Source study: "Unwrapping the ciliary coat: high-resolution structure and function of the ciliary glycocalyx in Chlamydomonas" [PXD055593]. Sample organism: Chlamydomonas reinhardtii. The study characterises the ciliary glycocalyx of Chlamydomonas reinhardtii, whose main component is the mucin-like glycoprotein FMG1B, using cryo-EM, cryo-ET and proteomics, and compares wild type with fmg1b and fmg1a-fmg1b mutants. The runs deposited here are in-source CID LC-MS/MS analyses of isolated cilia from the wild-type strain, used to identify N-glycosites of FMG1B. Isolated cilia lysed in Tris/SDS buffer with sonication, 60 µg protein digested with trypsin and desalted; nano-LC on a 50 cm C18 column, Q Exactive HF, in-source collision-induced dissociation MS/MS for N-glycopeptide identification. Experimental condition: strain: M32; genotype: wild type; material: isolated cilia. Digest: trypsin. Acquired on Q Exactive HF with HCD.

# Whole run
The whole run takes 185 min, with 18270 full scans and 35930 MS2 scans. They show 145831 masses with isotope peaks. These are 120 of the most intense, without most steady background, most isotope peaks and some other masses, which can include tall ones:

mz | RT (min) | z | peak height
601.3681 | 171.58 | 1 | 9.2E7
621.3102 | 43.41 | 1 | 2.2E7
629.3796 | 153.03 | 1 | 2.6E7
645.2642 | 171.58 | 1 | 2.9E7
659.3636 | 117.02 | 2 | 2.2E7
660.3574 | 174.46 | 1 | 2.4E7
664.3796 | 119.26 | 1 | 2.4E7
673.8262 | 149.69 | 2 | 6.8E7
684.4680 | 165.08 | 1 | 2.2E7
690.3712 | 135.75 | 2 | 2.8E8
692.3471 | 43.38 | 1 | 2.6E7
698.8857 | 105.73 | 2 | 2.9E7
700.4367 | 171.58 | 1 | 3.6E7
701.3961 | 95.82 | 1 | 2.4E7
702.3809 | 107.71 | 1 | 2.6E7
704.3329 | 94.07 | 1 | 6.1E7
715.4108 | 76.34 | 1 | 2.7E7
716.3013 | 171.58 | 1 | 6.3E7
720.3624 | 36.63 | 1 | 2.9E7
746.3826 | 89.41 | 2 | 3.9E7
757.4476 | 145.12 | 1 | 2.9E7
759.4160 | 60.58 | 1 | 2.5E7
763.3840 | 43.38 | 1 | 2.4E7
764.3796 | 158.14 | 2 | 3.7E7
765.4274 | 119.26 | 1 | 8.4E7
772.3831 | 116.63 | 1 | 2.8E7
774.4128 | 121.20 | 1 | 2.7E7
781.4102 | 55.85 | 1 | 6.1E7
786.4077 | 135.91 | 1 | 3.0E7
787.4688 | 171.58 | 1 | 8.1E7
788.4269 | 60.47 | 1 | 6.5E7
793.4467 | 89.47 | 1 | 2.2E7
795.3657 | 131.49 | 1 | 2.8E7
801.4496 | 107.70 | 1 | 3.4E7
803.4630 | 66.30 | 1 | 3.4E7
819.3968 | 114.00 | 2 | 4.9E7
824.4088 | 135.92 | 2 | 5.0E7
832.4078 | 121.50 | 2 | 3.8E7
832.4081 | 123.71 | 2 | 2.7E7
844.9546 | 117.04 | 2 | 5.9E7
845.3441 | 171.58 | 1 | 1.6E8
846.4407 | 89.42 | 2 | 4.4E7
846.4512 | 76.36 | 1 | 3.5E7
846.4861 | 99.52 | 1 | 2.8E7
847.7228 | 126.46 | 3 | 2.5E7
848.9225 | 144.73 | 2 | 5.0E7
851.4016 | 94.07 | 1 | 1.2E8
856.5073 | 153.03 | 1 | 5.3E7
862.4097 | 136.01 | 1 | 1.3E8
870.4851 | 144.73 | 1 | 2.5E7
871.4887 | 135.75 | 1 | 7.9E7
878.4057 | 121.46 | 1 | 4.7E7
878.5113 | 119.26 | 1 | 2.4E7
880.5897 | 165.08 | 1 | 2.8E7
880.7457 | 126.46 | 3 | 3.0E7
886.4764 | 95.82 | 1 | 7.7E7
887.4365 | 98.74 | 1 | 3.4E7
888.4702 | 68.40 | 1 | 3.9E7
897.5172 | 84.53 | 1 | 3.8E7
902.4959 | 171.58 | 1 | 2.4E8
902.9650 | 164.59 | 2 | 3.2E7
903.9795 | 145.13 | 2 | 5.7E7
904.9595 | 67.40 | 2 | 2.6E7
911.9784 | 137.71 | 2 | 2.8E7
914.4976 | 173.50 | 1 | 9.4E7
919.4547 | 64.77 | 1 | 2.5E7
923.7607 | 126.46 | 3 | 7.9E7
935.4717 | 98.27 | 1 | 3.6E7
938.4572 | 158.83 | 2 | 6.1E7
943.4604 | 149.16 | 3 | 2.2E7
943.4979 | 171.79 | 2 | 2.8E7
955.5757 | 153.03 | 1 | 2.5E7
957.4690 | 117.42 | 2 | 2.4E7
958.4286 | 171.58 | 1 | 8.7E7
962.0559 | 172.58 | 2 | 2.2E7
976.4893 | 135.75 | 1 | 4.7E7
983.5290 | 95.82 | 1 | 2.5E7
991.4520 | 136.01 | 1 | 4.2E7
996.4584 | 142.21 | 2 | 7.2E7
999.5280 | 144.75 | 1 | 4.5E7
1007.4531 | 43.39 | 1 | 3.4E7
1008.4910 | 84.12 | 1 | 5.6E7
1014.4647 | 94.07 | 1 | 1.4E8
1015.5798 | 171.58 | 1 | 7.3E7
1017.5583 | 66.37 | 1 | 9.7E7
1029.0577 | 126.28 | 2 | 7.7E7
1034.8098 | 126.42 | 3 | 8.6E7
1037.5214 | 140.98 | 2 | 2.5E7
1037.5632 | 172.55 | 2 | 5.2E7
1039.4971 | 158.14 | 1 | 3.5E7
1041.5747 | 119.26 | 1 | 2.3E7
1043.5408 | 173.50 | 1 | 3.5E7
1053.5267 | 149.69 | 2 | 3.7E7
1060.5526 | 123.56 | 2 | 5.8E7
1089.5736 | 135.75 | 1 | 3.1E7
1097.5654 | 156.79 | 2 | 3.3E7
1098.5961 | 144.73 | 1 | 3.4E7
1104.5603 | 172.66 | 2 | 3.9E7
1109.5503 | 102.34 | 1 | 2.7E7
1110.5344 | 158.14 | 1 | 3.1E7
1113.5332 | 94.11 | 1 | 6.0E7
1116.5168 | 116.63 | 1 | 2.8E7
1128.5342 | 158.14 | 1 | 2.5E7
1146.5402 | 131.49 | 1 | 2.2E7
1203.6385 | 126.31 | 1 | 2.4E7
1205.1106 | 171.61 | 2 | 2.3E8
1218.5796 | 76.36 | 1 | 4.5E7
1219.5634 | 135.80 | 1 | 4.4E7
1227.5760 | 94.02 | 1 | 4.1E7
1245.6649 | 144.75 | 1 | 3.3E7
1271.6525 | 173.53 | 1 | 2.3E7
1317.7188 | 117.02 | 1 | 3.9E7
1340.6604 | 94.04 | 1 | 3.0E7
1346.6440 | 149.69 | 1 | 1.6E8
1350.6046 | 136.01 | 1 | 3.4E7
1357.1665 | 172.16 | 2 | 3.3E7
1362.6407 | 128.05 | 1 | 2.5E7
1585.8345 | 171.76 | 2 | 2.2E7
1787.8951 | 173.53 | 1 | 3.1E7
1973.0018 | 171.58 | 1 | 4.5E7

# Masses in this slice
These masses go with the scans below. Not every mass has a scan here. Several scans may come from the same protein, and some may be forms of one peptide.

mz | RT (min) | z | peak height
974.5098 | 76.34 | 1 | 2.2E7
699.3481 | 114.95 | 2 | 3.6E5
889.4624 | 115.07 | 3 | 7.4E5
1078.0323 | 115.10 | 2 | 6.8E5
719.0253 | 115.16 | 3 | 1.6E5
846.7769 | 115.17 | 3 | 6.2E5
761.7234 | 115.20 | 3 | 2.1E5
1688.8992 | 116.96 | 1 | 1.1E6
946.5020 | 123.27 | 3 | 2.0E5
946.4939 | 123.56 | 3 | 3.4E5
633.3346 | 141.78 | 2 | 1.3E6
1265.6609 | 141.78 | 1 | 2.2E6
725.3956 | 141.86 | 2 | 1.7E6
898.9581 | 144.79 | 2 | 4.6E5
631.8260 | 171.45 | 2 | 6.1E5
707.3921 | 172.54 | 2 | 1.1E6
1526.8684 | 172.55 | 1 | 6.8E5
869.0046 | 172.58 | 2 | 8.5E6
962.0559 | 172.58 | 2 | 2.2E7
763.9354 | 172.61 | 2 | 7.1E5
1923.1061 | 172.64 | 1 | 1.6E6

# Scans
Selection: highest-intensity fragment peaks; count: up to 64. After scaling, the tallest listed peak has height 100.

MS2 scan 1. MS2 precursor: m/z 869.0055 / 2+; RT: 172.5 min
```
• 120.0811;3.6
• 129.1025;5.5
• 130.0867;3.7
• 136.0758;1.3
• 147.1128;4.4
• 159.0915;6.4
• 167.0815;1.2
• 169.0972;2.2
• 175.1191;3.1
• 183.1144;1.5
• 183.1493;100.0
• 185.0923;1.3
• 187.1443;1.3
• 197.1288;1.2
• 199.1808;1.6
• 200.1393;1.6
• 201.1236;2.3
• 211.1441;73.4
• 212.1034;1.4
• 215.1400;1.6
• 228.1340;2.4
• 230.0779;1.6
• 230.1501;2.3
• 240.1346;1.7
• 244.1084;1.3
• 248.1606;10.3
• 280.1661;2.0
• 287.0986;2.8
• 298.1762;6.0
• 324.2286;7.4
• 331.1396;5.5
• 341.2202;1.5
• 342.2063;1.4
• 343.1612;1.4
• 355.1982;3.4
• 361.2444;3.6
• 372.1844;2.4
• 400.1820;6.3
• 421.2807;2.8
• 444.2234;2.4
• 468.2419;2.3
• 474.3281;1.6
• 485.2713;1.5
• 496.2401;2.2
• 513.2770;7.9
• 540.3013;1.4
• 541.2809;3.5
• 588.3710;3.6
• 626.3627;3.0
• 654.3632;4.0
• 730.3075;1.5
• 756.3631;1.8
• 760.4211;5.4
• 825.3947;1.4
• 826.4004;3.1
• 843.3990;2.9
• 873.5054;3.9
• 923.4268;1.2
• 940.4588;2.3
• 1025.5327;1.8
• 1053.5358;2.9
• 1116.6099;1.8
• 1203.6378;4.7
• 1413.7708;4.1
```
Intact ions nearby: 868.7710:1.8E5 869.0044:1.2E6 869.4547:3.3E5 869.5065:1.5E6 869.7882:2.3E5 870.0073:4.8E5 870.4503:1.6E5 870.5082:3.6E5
Labelled peaks:
147.1128  y1+ +K
248.1606  y2+ +T
361.2444  y3+ +I
474.3281  y4+ +L
588.3710  y5+ +N
760.4211  y7+ +GD
873.5054  y8+ +L
1116.6099  y10+ +GW
1203.6378  y11+ +S
1413.7708  y13+ +PI
211.1441  b2+ +PI
324.2286  b3+ +L
421.2807  b4+ +P
129.1025  y1-H2O+
130.0867  y1-NH3+
230.1501  y2-H2O+
183.1493  a2+
183.1144  internal IS-H2O
187.1443  internal IT-CO
197.1288  internal IT-H2O
200.1393  internal NL-CO
201.1236  internal IS
215.1400  internal IT
228.1340  internal NL
230.0779  internal DN
244.1084  internal GW
280.1661  internal PIS-H2O
287.0986  internal GDN
298.1762  internal PIS
331.1396  internal SGW
341.2202  internal NLI
343.1612  internal DNL
355.1982  internal PISG
400.1820  internal LGDN
444.2234  internal ISGW
541.2809  internal PISGW
654.3632  internal PISGWL
159.0915  imm W
Peptide: PILPISGWLGDNLITK
How sure: 99%

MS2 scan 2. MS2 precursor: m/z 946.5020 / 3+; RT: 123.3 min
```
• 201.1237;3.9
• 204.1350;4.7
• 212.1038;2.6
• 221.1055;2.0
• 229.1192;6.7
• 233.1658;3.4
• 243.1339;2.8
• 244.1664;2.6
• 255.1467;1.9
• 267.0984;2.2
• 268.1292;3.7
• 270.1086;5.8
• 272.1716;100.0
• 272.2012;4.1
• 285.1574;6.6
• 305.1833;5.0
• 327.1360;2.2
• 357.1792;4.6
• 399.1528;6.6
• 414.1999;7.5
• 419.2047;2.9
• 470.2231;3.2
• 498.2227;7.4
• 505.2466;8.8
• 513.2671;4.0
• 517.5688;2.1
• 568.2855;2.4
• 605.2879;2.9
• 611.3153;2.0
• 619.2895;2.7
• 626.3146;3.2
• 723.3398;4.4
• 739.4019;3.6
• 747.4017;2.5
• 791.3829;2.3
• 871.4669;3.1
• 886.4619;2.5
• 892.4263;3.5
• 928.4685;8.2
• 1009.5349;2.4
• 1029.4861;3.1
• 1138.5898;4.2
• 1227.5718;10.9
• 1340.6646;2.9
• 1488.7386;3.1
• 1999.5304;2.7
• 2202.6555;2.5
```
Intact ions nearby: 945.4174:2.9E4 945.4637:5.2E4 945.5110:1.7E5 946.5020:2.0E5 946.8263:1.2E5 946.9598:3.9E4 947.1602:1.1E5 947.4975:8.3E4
Labelled peaks:
204.1350  y2+ +GK
305.1833  y3+ +T
505.2466  y5+ +PC
619.2895  y6+ +N
791.3829  y8+ +TA
892.4263  y9+ +T
1029.4861  y10+ +H
1227.5718  y12+ +PT
1340.6646  y13+ +L
229.1192  b2+ +VE
357.1792  b3+ +Q
414.1999  b4+ +G
513.2671  b5+ +V
1009.5349  b10+
1138.5898  b11+ +E
605.2879  y12-H2O++
201.1237  a2+
270.1086  internal PGD
285.1574  internal QGV
399.1528  internal PGDE
498.2227  internal PGDEV
Peptide: VEQGVVKPGDEVIFLPTHTTANPCTGK
How sure: 90%

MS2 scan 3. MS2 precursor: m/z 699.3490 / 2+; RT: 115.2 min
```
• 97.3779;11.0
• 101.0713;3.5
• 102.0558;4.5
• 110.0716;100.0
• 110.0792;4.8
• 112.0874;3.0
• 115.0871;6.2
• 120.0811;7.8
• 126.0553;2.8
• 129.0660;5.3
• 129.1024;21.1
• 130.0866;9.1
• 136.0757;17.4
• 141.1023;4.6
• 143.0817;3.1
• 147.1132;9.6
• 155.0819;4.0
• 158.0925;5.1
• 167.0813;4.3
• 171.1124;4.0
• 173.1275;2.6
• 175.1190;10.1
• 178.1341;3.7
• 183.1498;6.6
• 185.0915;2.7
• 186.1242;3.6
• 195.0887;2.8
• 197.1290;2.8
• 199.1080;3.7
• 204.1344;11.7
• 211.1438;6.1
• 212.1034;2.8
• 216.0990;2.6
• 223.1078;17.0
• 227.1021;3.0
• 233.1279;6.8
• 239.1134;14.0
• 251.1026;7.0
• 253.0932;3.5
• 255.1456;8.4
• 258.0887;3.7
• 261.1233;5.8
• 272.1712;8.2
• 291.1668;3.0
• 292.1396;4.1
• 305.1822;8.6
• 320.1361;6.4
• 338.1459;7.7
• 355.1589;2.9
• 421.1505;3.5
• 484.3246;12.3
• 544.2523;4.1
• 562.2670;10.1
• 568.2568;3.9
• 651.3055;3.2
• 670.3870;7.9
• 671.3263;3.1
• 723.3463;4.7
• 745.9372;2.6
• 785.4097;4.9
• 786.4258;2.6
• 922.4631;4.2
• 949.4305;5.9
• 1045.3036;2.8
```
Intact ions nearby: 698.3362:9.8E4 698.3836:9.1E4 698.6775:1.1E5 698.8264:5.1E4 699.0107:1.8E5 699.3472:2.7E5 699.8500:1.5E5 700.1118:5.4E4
Labelled peaks:
147.1132  y1+ +K
204.1344  y2+ +G
305.1822  y3+ +T
562.2670  y5+ +PC(cam)
949.4305  y9+
211.1438  b2+ +LP
129.1024  y1-H2O+
130.0866  y1-NH3+
186.1242  y2-H2O+
544.2523  y5-H2O+
183.1498  a2+
110.0716  imm H
Peptide: LPTHTTANPC(cam)TGK
How sure: 99%

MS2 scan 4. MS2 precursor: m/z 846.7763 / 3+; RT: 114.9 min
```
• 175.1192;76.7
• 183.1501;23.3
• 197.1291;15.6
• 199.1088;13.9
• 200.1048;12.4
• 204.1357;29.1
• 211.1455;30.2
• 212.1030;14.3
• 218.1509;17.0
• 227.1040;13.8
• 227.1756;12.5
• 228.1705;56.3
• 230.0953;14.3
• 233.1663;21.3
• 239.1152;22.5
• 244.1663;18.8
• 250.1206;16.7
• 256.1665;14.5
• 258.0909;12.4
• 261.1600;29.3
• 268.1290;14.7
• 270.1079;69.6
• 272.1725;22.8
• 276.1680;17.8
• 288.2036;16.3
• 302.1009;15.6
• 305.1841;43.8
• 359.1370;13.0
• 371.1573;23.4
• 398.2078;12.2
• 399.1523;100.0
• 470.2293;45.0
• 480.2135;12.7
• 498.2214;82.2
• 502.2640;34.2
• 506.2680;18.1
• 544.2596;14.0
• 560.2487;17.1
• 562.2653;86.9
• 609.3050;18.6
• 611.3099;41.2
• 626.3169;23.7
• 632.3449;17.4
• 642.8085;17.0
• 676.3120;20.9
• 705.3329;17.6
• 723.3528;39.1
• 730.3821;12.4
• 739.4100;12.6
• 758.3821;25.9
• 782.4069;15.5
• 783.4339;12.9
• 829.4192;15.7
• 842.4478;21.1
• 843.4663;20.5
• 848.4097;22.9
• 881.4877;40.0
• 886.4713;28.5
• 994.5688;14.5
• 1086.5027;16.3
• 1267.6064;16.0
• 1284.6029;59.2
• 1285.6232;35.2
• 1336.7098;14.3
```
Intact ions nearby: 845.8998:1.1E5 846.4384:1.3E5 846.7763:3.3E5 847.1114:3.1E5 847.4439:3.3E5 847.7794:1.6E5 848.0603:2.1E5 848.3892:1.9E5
Relative to scan 3, the neutral mass is about 1140.62 Da heavier. Shared peaks include scan 3's y2+, y3+ and y5+.
Labelled peaks:
204.1357  y2+ +GK
305.1841  y3+ +T
562.2653  y5+ +PC(cam)
676.3120  y6+ +N
848.4097  y8+ +TA
1086.5027  y10+ +HT
1284.6029  y12+ +PT
642.8085  y12++
829.4192  y15++ +IFL
256.1665  b3+ +GVV
782.4069  b8+
881.4877  b9+ +V
994.5688  b10+ +I
544.2596  y5-H2O+
261.1600  b6-NH3++
228.1705  a3+
270.1079  internal PGD
302.1009  internal GDE
398.2078  internal KPGD
399.1523  internal PGDE
498.2214  internal PGDEV
609.3050  internal PTHTTA
611.3099  internal PGDEVI
Peptide: GVVKPGDEVIFLPTHTTANPC(cam)TGK
How sure: 90%

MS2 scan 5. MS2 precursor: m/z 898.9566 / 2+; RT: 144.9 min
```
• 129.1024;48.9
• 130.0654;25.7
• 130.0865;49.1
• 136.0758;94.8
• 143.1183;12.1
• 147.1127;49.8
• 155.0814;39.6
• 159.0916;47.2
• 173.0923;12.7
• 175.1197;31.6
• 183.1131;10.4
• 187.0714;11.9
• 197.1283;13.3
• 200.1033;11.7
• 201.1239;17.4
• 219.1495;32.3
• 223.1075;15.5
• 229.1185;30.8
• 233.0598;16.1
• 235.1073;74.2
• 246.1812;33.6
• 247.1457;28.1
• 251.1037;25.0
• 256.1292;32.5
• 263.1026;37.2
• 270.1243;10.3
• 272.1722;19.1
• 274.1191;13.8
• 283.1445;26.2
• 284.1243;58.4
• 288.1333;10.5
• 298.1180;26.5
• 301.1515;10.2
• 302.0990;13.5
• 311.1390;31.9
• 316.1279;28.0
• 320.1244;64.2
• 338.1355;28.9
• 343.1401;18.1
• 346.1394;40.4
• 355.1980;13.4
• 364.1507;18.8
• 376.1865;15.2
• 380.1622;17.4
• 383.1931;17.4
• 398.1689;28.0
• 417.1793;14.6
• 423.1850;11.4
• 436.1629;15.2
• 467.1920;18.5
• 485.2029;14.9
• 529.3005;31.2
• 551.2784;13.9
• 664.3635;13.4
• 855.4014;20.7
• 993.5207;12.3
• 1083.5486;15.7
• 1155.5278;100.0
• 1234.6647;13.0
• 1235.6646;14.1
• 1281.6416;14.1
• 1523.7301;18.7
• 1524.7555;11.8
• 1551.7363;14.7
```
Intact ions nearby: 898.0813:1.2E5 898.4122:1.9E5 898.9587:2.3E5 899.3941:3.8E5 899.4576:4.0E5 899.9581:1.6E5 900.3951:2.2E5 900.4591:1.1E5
Labelled peaks:
147.1127  y1+ +K
246.1812  y2+ +V
529.3005  y5+ +PGE
993.5207  y9+
1234.6647  y11+ +IQ
263.1026  b2+ +DF
364.1507  b3+ +T
1155.5278  b10+
1551.7363  b14+
129.1024  y1-H2O+
130.0865  y1-NH3+
346.1394  b3-H2O+
417.1793  b4-H2O+
235.1073  a2+
1523.7301  a14+
284.1243  internal PGE
301.1515  internal TAQ
383.1931  internal PGEV
1235.6646  y11+ 13C
Peptide: DFTAQIQTLDIPGEVK with a sodium ion in place of a proton (+21.982 Da); the site is not settled
How sure: 90%

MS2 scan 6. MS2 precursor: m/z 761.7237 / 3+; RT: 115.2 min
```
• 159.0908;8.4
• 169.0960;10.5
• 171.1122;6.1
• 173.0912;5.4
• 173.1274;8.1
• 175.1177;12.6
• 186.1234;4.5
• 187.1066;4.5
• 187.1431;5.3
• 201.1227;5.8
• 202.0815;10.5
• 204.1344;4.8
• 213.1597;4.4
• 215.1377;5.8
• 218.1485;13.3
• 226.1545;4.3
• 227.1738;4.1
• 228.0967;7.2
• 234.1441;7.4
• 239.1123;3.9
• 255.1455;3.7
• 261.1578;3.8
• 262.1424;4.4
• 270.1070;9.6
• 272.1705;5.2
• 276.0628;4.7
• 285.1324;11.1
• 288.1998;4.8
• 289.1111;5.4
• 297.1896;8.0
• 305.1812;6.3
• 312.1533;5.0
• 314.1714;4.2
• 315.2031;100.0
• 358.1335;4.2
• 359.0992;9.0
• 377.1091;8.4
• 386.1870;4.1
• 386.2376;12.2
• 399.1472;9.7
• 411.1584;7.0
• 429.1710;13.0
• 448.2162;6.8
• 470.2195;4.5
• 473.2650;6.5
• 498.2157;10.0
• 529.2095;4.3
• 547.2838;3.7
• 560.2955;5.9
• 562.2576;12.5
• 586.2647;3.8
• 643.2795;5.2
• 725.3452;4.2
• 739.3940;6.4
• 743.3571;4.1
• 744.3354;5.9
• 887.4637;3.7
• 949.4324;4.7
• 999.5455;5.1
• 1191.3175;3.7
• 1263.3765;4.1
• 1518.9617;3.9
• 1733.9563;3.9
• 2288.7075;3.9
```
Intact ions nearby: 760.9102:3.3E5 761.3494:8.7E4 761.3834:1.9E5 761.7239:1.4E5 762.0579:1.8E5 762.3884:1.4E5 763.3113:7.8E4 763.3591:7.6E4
Against scan 4, the neutral mass is about 255.16 Da lighter. Shared peaks include scan 4's y2+, y3+ and y5+. Shifted by that mass: that scan's b10+ to 739.3940 (b7+ here).
Labelled peaks:
204.1344  y2+ +GK
305.1812  y3+ +T
562.2576  y5+ +PC(cam)
949.4324  y9+
226.1545  b2+ +KP
739.3940  b7+
999.5455  b9+ +FL
186.1234  y2-H2O+
187.1066  y2-NH3+
Peptide: KPGDEVIFLPTHTTANPC(cam)TGK
How sure: 90%

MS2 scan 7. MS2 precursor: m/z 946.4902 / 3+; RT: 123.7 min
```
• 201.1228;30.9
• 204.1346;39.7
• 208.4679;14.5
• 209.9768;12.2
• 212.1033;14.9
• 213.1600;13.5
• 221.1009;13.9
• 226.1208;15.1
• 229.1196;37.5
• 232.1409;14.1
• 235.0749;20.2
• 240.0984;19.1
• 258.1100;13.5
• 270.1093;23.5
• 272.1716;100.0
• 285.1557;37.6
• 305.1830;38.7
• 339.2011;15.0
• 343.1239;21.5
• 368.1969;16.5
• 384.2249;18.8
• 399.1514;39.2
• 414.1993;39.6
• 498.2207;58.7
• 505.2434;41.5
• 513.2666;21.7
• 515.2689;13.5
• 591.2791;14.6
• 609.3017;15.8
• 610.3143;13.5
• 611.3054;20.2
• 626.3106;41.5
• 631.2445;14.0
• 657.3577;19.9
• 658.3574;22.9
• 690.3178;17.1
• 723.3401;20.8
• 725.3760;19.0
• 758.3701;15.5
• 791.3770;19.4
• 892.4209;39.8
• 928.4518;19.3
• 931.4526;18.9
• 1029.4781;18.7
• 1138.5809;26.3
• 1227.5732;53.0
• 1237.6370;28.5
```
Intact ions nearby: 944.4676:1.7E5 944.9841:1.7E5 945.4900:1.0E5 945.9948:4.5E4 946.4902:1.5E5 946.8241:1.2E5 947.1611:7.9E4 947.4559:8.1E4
The same precursor as scan 2 and at about the same time. Shared peaks include that scan's b11+, y2+, y3+, y5+, y8+, y9+, y10+ and y12+.
Labelled peaks:
204.1346  y2+ +GK
305.1830  y3+ +T
505.2434  y5+ +PC
690.3178  y7+ +AN
791.3770  y8+ +T
892.4209  y9+ +T
1029.4781  y10+ +H
1227.5732  y12+ +PT
229.1196  b2+ +VE
414.1993  b4+ +QG
513.2666  b5+ +V
1138.5809  b11+
1237.6370  b12+ +V
610.3143  b12-H2O++
201.1228  a2+
270.1093  internal PGD
285.1557  internal QGV
384.2249  internal QGVV
399.1514  internal PGDE
498.2207  internal PGDEV
609.3017  internal PTHTTA
611.3054  internal PGDEVI
Peptide: VEQGVVKPGDEVIFLPTHTTANPCTGK
How sure: 99%

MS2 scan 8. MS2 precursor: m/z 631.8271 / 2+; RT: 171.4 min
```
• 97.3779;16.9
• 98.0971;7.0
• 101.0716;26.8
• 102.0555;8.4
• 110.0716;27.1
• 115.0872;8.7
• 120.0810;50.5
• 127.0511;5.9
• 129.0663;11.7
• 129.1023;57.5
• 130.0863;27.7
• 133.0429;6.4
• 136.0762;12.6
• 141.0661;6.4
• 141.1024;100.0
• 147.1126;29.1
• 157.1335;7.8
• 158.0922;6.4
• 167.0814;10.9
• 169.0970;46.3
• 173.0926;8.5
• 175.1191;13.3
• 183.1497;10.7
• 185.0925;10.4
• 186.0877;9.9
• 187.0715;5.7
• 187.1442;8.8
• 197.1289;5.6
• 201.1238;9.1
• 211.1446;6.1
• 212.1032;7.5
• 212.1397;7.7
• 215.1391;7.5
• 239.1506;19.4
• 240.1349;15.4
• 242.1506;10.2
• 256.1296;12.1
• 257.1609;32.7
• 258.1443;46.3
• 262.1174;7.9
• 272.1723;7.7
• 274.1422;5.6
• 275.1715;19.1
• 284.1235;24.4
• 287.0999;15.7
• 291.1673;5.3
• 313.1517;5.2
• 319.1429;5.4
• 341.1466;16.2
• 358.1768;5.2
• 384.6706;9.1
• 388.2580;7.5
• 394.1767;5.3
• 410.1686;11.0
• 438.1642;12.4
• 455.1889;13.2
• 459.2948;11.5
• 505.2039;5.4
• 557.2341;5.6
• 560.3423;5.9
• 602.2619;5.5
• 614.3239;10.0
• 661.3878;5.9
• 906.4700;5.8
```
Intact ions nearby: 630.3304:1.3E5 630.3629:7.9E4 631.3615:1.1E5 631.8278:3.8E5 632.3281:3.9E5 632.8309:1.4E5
Labelled peaks:
147.1126  y1+ +K
275.1715  y2+ +Q
388.2580  y3+ +I
459.2948  y4+ +A
560.3423  y5+ +T
661.3878  y6+ +T
169.0970  b2+ +PA
284.1235  b3+ +D
341.1466  b4+ +G
455.1889  b5+ +N
602.2619  b6+ +F
129.1023  y1-H2O+
130.0863  y1-NH3+
257.1609  y2-H2O+
258.1443  y2-NH3+
438.1642  b5-NH3+
141.1024  a2+
256.1296  a3+
313.1517  a4+
173.0926  internal TA
187.0715  internal AD
242.1506  internal IQ
262.1174  internal NF
274.1422  internal TTA
287.0999  internal DGN
319.1429  internal GNF
101.0716  imm Q
120.0810  imm F
Peptide: PADGNFTTAIQK
How sure: 99%

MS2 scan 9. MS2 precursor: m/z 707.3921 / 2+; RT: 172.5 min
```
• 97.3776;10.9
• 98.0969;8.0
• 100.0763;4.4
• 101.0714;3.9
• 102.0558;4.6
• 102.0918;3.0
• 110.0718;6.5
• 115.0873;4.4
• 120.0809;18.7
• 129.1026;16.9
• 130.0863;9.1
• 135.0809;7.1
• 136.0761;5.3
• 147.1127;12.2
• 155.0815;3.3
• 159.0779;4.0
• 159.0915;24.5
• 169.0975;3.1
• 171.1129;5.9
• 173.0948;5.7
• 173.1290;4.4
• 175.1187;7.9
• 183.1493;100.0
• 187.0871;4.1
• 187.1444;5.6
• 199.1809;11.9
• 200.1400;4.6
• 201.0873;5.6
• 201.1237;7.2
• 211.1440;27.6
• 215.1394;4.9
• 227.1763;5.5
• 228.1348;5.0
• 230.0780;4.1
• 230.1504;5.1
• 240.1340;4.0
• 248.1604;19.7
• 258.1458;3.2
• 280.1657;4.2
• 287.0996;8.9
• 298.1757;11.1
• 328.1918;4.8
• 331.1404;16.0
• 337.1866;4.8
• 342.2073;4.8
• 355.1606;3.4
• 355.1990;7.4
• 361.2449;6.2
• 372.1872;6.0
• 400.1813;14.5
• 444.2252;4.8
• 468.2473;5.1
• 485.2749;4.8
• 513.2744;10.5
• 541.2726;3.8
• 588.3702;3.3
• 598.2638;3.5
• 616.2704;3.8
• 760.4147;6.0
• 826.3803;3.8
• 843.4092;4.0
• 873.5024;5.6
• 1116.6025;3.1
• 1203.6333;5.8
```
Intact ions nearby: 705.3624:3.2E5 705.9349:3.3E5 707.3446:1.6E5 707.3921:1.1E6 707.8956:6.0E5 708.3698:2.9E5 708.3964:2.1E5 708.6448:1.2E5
Compared with scan 1, the neutral mass is about 323.23 Da lighter. The peaks in common include that scan's y1+, y2+, y3+, y5+, y7+, y8+, y10+ and y11+.
Labelled peaks:
147.1127  y1+ +K
248.1604  y2+ +T
361.2449  y3+ +I
588.3702  y5+ +NL
760.4147  y7+ +GD
873.5024  y8+ +L
1116.6025  y10+ +GW
1203.6333  y11+ +S
211.1440  b2+ +PI
298.1757  b3+ +S
355.1990  b4+ +G
541.2726  b5+ +W
129.1026  y1-H2O+
130.0863  y1-NH3+
230.1504  y2-H2O+
280.1657  b3-H2O+
337.1866  b4-H2O+
183.1493  a2+
171.1129  internal LG
173.1290  internal IS-CO
187.1444  internal IT-CO
199.1809  internal LI-CO
200.1400  internal NL-CO
201.1237  internal IS
215.1394  internal IT
227.1763  internal LI
228.1348  internal NL
230.0780  internal DN
240.1340  internal ISG-H2O
258.1458  internal ISG
287.0996  internal GDN
331.1404  internal SGW
400.1813  internal LGDN
444.2252  internal ISGW
159.0915  imm W
Peptide: PISGWLGDNLITK
How sure: 99%

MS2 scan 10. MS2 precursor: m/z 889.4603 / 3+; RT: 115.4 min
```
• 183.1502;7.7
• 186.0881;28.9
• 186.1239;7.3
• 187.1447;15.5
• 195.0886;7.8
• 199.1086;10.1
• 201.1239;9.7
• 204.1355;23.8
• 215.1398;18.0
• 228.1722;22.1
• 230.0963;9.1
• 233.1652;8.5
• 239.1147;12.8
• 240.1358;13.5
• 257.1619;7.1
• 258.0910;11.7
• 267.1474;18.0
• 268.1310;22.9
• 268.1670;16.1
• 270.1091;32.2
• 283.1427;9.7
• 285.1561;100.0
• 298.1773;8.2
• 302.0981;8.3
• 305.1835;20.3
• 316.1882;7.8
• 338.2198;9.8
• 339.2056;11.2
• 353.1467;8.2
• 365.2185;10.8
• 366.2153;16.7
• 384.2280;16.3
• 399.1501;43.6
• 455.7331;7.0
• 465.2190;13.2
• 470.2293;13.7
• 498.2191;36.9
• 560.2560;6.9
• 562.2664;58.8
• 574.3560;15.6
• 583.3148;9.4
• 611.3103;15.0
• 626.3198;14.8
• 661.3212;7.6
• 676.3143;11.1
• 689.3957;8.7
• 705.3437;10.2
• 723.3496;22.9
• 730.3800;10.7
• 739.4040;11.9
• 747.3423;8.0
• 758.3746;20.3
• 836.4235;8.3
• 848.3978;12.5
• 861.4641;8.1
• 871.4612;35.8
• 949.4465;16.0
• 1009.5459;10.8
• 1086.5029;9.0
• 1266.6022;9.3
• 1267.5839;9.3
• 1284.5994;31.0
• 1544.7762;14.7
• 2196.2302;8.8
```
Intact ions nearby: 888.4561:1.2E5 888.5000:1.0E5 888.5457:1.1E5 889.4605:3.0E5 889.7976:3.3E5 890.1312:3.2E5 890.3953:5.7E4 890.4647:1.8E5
Compared with scan 4, this peptide measures about 128.05 Da heavier. Recurring here: scan 4's y2+, y3+, y5+, y6+, y8+, y10+ and y12+. Shifted by that mass: that scan's b3+ to 384.2280 (b4+ here), b9+ to 1009.5459 (b10+ here).
Labelled peaks:
204.1355  y2+ +GK
305.1835  y3+ +T
465.2190  y4+ +C(cam)
562.2664  y5+ +P
676.3143  y6+ +N
747.3423  y7+ +A
848.3978  y8+ +T
949.4465  y9+ +T
1086.5029  y10+ +H
1284.5994  y12+ +PT
1544.7762  y14+ +FL
186.0881  b2+ +QG
285.1561  b3+ +V
384.2280  b4+ +V
455.7331  b9++
1009.5459  b10+ +V
186.1239  y2-H2O+
1266.6022  y12-H2O+
1267.5839  y12-NH3+
267.1474  b3-H2O+
268.1310  b3-NH3+
366.2153  b4-H2O+
257.1619  a3+
199.1086  internal PT
228.1722  internal VK
230.0963  internal PC(cam)-CO
239.1147  internal TH
258.0910  internal PC(cam)
270.1091  internal PGD
283.1427  internal ANP
302.0981  internal GDE
399.1501  internal PGDE
498.2191  internal PGDEV
611.3103  internal PGDEVI
Peptide: QGVVKPGDEVIFLPTHTTANPC(cam)TGK
How sure: 99%

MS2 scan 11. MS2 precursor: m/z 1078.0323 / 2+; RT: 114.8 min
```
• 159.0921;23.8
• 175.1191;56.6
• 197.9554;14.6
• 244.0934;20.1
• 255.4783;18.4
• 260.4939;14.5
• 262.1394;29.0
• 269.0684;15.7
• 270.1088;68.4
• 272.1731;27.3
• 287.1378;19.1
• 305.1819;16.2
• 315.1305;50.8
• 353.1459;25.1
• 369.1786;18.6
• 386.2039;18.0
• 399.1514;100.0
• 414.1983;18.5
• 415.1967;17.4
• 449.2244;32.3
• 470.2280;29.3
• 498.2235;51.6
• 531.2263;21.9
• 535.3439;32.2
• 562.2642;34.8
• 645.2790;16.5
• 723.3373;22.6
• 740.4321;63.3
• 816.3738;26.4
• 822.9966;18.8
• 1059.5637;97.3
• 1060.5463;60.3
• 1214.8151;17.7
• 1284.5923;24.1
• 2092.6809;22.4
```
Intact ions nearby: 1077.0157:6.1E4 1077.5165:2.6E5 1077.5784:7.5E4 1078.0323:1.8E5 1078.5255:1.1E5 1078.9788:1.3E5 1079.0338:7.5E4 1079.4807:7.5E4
Against scan 4, this peptide measures about 383.26 Da lighter. Recurring here: that scan's y3+, y5+ and y12+. Shifted by that mass: scan 4's b8+ to 399.1514 (b4+ here), b9+ to 498.2235 (b5+ here).
Labelled peaks:
305.1819  y3+ +TGK
562.2642  y5+ +PC(cam)
1284.5923  y12+
270.1088  b3+ +PGD
399.1514  b4+ +E
498.2235  b5+ +V
470.2280  a5+
Peptide: PGDEVIFLPTHTTANPC(cam)TGK
How sure: 90%

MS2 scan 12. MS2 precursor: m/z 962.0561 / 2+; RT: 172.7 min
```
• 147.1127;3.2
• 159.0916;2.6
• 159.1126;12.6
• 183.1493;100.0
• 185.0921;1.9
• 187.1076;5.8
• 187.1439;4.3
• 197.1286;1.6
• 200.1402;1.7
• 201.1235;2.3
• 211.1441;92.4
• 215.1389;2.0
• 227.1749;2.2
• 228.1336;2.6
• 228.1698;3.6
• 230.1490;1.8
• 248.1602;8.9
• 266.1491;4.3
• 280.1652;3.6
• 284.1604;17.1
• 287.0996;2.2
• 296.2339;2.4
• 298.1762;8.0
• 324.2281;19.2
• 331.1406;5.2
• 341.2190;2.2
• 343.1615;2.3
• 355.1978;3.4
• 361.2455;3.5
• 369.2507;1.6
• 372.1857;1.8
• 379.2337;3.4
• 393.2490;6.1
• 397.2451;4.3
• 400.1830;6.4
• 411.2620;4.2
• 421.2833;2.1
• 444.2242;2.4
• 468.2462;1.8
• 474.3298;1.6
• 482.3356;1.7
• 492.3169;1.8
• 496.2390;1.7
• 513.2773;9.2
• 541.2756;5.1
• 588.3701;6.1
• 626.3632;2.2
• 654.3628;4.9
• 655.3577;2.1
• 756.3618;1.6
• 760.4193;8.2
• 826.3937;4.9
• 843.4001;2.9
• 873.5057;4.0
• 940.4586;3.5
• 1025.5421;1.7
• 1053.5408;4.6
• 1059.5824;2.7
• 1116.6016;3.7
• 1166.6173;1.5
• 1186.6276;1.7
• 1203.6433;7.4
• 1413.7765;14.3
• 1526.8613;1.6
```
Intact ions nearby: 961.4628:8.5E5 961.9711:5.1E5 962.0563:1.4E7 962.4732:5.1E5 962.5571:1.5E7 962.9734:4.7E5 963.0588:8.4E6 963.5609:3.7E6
Compared with scan 1, the neutral mass is about 186.10 Da heavier. The two peak together, so the shorter may have broken off the longer in the ion source. Recurring here: that scan's y3+, y4+, y5+, y7+, y8+, y10+, y11+ and y13+. Moved by the same mass: scan 1's b2+ to 397.2451 (b4+ here).
Labelled peaks:
147.1127  y1+ +K
248.1602  y2+ +T
361.2455  y3+ +I
474.3298  y4+ +L
588.3701  y5+ +N
760.4193  y7+ +GD
873.5057  y8+ +L
1059.5824  y9+ +W
1116.6016  y10+ +G
1203.6433  y11+ +S
1413.7765  y13+ +PI
1526.8613  y14+ +L
187.1076  b2+ +SV
284.1604  b3+ +P
397.2451  b4+ +I
230.1490  y2-H2O+
266.1491  b3-H2O+
379.2337  b4-H2O+
492.3169  b5-H2O+
159.1126  a2+
369.2507  a4+
280.1652  internal PIS-H2O
287.0996  internal GDN
298.1762  internal PIS
324.2281  internal PIL
331.1406  internal SGW
341.2190  internal NLI
343.1615  internal DNL
355.1978  internal PISG
400.1830  internal LGDN
411.2620  internal LPIS
421.2833  internal PILP
444.2242  internal ISGW
541.2756  internal PISGW
654.3628  internal PISGWL
159.0916  imm W
Peptide: SVPILPISGWLGDNLITK
How sure: 99%

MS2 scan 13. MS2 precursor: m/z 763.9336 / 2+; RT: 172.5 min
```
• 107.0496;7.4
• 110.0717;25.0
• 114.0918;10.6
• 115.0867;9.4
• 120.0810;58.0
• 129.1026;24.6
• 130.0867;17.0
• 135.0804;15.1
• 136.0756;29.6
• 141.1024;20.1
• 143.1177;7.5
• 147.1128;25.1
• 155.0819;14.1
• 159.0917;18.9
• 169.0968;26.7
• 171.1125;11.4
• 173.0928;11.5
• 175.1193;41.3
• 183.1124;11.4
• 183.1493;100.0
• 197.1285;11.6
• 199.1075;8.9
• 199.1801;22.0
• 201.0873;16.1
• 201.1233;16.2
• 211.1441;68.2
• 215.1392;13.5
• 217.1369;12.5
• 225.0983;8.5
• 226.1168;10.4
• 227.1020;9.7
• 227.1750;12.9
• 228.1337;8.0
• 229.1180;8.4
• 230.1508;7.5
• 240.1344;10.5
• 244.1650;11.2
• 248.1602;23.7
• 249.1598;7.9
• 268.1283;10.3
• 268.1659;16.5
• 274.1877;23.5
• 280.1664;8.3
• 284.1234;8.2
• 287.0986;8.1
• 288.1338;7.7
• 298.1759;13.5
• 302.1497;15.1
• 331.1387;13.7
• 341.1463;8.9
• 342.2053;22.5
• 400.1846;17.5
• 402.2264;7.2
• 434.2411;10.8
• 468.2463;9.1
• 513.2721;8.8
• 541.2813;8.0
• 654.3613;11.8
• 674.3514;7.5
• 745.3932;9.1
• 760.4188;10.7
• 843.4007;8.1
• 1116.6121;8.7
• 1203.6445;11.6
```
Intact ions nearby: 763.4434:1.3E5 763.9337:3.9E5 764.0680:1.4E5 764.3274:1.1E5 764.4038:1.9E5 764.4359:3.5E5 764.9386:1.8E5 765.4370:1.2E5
Compared with scan 9, the neutral mass is about 113.08 Da heavier. Shared peaks include that scan's y1+, y2+, y7+, y10+ and y11+. Shifted by that mass: scan 9's b5+ to 654.3613 (b6+ here).
Labelled peaks:
147.1128  y1+ +K
248.1602  y2+ +T
760.4188  y7+
1116.6121  y10+ +GWL
1203.6445  y11+ +S
211.1441  b2+ +LP
654.3613  b6+
129.1026  y1-H2O+
130.0867  y1-NH3+
230.1508  y2-H2O+
183.1493  a2+
280.1664  internal PIS-H2O
287.0986  internal GDN
298.1759  internal PIS
331.1387  internal SGW
400.1846  internal LGDN
159.0917  imm W
Peptide: LPISGWLGDNLITK
How sure: 99%

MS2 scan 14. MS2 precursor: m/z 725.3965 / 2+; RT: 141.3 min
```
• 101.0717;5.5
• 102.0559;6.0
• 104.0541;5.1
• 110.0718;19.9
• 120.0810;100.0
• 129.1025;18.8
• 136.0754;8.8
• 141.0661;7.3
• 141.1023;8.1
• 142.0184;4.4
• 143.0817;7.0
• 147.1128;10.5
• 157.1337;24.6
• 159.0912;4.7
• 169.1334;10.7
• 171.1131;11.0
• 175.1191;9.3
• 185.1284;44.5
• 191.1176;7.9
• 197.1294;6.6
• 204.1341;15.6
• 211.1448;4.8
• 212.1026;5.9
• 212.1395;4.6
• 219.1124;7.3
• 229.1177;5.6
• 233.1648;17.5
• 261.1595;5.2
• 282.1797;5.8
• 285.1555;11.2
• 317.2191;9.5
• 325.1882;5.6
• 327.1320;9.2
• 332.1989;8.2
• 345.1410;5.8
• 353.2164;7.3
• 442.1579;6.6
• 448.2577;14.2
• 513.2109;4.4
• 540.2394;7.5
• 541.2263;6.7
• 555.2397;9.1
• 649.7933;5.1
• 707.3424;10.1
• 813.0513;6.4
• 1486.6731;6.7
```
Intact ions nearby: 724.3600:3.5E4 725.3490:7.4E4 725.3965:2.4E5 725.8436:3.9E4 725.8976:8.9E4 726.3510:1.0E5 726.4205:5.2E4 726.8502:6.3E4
Labelled peaks:
147.1128  y1+ +K
204.1341  y2+ +G
317.2191  y3+ +L
448.2577  y4+ +M
185.1284  b2+ +IA
332.1989  b3+ +F
129.1025  y1-H2O+
157.1337  a2+
171.1131  internal AV
191.1176  internal AF-CO
219.1124  internal AF
229.1177  internal LD
233.1648  internal FL-CO
261.1595  internal FL
104.0541  imm M
120.0810  imm F
Peptide: IAFLDGNTAVMLGK
How sure: 90%

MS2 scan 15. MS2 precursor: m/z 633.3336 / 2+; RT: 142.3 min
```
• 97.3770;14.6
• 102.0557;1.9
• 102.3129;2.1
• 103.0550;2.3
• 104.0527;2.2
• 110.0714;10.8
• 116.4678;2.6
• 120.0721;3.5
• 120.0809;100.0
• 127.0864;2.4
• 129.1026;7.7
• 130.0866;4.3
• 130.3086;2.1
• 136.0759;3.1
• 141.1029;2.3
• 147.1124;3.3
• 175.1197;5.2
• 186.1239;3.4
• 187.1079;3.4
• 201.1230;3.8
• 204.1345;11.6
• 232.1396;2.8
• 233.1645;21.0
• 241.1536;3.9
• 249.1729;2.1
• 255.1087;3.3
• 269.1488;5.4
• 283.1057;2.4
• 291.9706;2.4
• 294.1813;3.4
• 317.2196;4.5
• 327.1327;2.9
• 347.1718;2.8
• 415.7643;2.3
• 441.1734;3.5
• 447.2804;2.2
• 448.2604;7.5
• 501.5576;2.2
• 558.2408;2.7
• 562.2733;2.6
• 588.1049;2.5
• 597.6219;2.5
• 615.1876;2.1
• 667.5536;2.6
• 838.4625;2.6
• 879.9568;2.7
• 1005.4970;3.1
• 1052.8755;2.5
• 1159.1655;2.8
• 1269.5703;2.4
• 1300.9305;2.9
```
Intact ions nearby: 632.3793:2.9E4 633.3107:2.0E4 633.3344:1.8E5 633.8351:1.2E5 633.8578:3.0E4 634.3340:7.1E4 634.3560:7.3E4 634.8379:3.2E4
Relative to scan 14, this peptide measures about 184.13 Da lighter. Recurring here: scan 14's y1+, y2+, y3+ and y4+.
Labelled peaks:
147.1124  y1+ +K
204.1345  y2+ +G
317.2196  y3+ +L
448.2604  y4+ +M
1005.4970  y10+
129.1026  y1-H2O+
130.0866  y1-NH3+
186.1239  y2-H2O+
187.1079  y2-NH3+
233.1645  a2+
104.0527  imm M
120.0809  imm F
Peptide: FLDGNTAVMLGK
How sure: 85%
Other candidates: another sequence or form (prob. 15%)

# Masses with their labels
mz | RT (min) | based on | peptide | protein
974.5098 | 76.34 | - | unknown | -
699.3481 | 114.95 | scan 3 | LPTHTTANPC(cam)TGK | Elongation factor Tu, chloroplastic (A0A2K3D3E1)
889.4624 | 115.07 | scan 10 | QGVVKPGDEVIFLPTHTTANPC(cam)TGK | Elongation factor Tu, chloroplastic (A0A2K3D3E1)
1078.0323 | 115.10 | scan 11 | PGDEVIFLPTHTTANPC(cam)TGK | Elongation factor Tu, chloroplastic (A0A2K3D3E1)
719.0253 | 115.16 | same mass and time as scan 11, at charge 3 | PGDEVIFLPTHTTANPC(cam)TGK | Elongation factor Tu, chloroplastic (A0A2K3D3E1)
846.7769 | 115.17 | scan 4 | GVVKPGDEVIFLPTHTTANPC(cam)TGK | Elongation factor Tu, chloroplastic (A0A2K3D3E1)
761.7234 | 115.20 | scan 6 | KPGDEVIFLPTHTTANPC(cam)TGK | Elongation factor Tu, chloroplastic (A0A2K3D3E1)
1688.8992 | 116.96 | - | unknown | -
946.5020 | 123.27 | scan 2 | VEQGVVKPGDEVIFLPTHTTANPCTGK | Elongation factor Tu, chloroplastic (A0A2K3D3E1)
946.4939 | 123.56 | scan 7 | VEQGVVKPGDEVIFLPTHTTANPCTGK | Elongation factor Tu, chloroplastic (A0A2K3D3E1)
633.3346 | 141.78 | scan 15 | FLDGNTAVMLGK | Elongation factor Tu, chloroplastic (A0A2K3D3E1)
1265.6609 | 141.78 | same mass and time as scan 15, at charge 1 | FLDGNTAVMLGK | Elongation factor Tu, chloroplastic (A0A2K3D3E1)
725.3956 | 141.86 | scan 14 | IAFLDGNTAVMLGK | Elongation factor Tu, chloroplastic (A0A2K3D3E1)
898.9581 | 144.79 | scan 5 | DFTAQIQTLDIPGEVK, carrying a sodium ion in place of a proton (+21.982 Da) at an undetermined site | Elongation factor Tu, chloroplastic (A0A2K3D3E1)
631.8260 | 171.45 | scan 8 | PADGNFTTAIQK | Elongation factor Tu, chloroplastic (A0A2K3D3E1)
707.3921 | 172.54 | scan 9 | PISGWLGDNLITK | Elongation factor Tu, chloroplastic (A0A2K3D3E1)
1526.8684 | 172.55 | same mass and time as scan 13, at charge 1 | LPISGWLGDNLITK | Elongation factor Tu, chloroplastic (A0A2K3D3E1)
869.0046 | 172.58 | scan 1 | PILPISGWLGDNLITK | Elongation factor Tu, chloroplastic (A0A2K3D3E1)
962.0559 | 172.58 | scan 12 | SVPILPISGWLGDNLITK | Elongation factor Tu, chloroplastic (A0A2K3D3E1)
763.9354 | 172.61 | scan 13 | LPISGWLGDNLITK | Elongation factor Tu, chloroplastic (A0A2K3D3E1)
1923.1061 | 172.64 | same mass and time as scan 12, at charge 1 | SVPILPISGWLGDNLITK | Elongation factor Tu, chloroplastic (A0A2K3D3E1)

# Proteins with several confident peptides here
- Scans 1, 2, 3, 4, 5, 6, 7, 8, 9, 10, 11, 12, 13, 14 and 15: 14 peptides of Elongation factor Tu, chloroplastic (CHLRE_12g498600v5, A0A2K3D3E1). These scans cover residues 156-167, 237-254, 319-345, 397-412 and 482-495 of its 502 residues.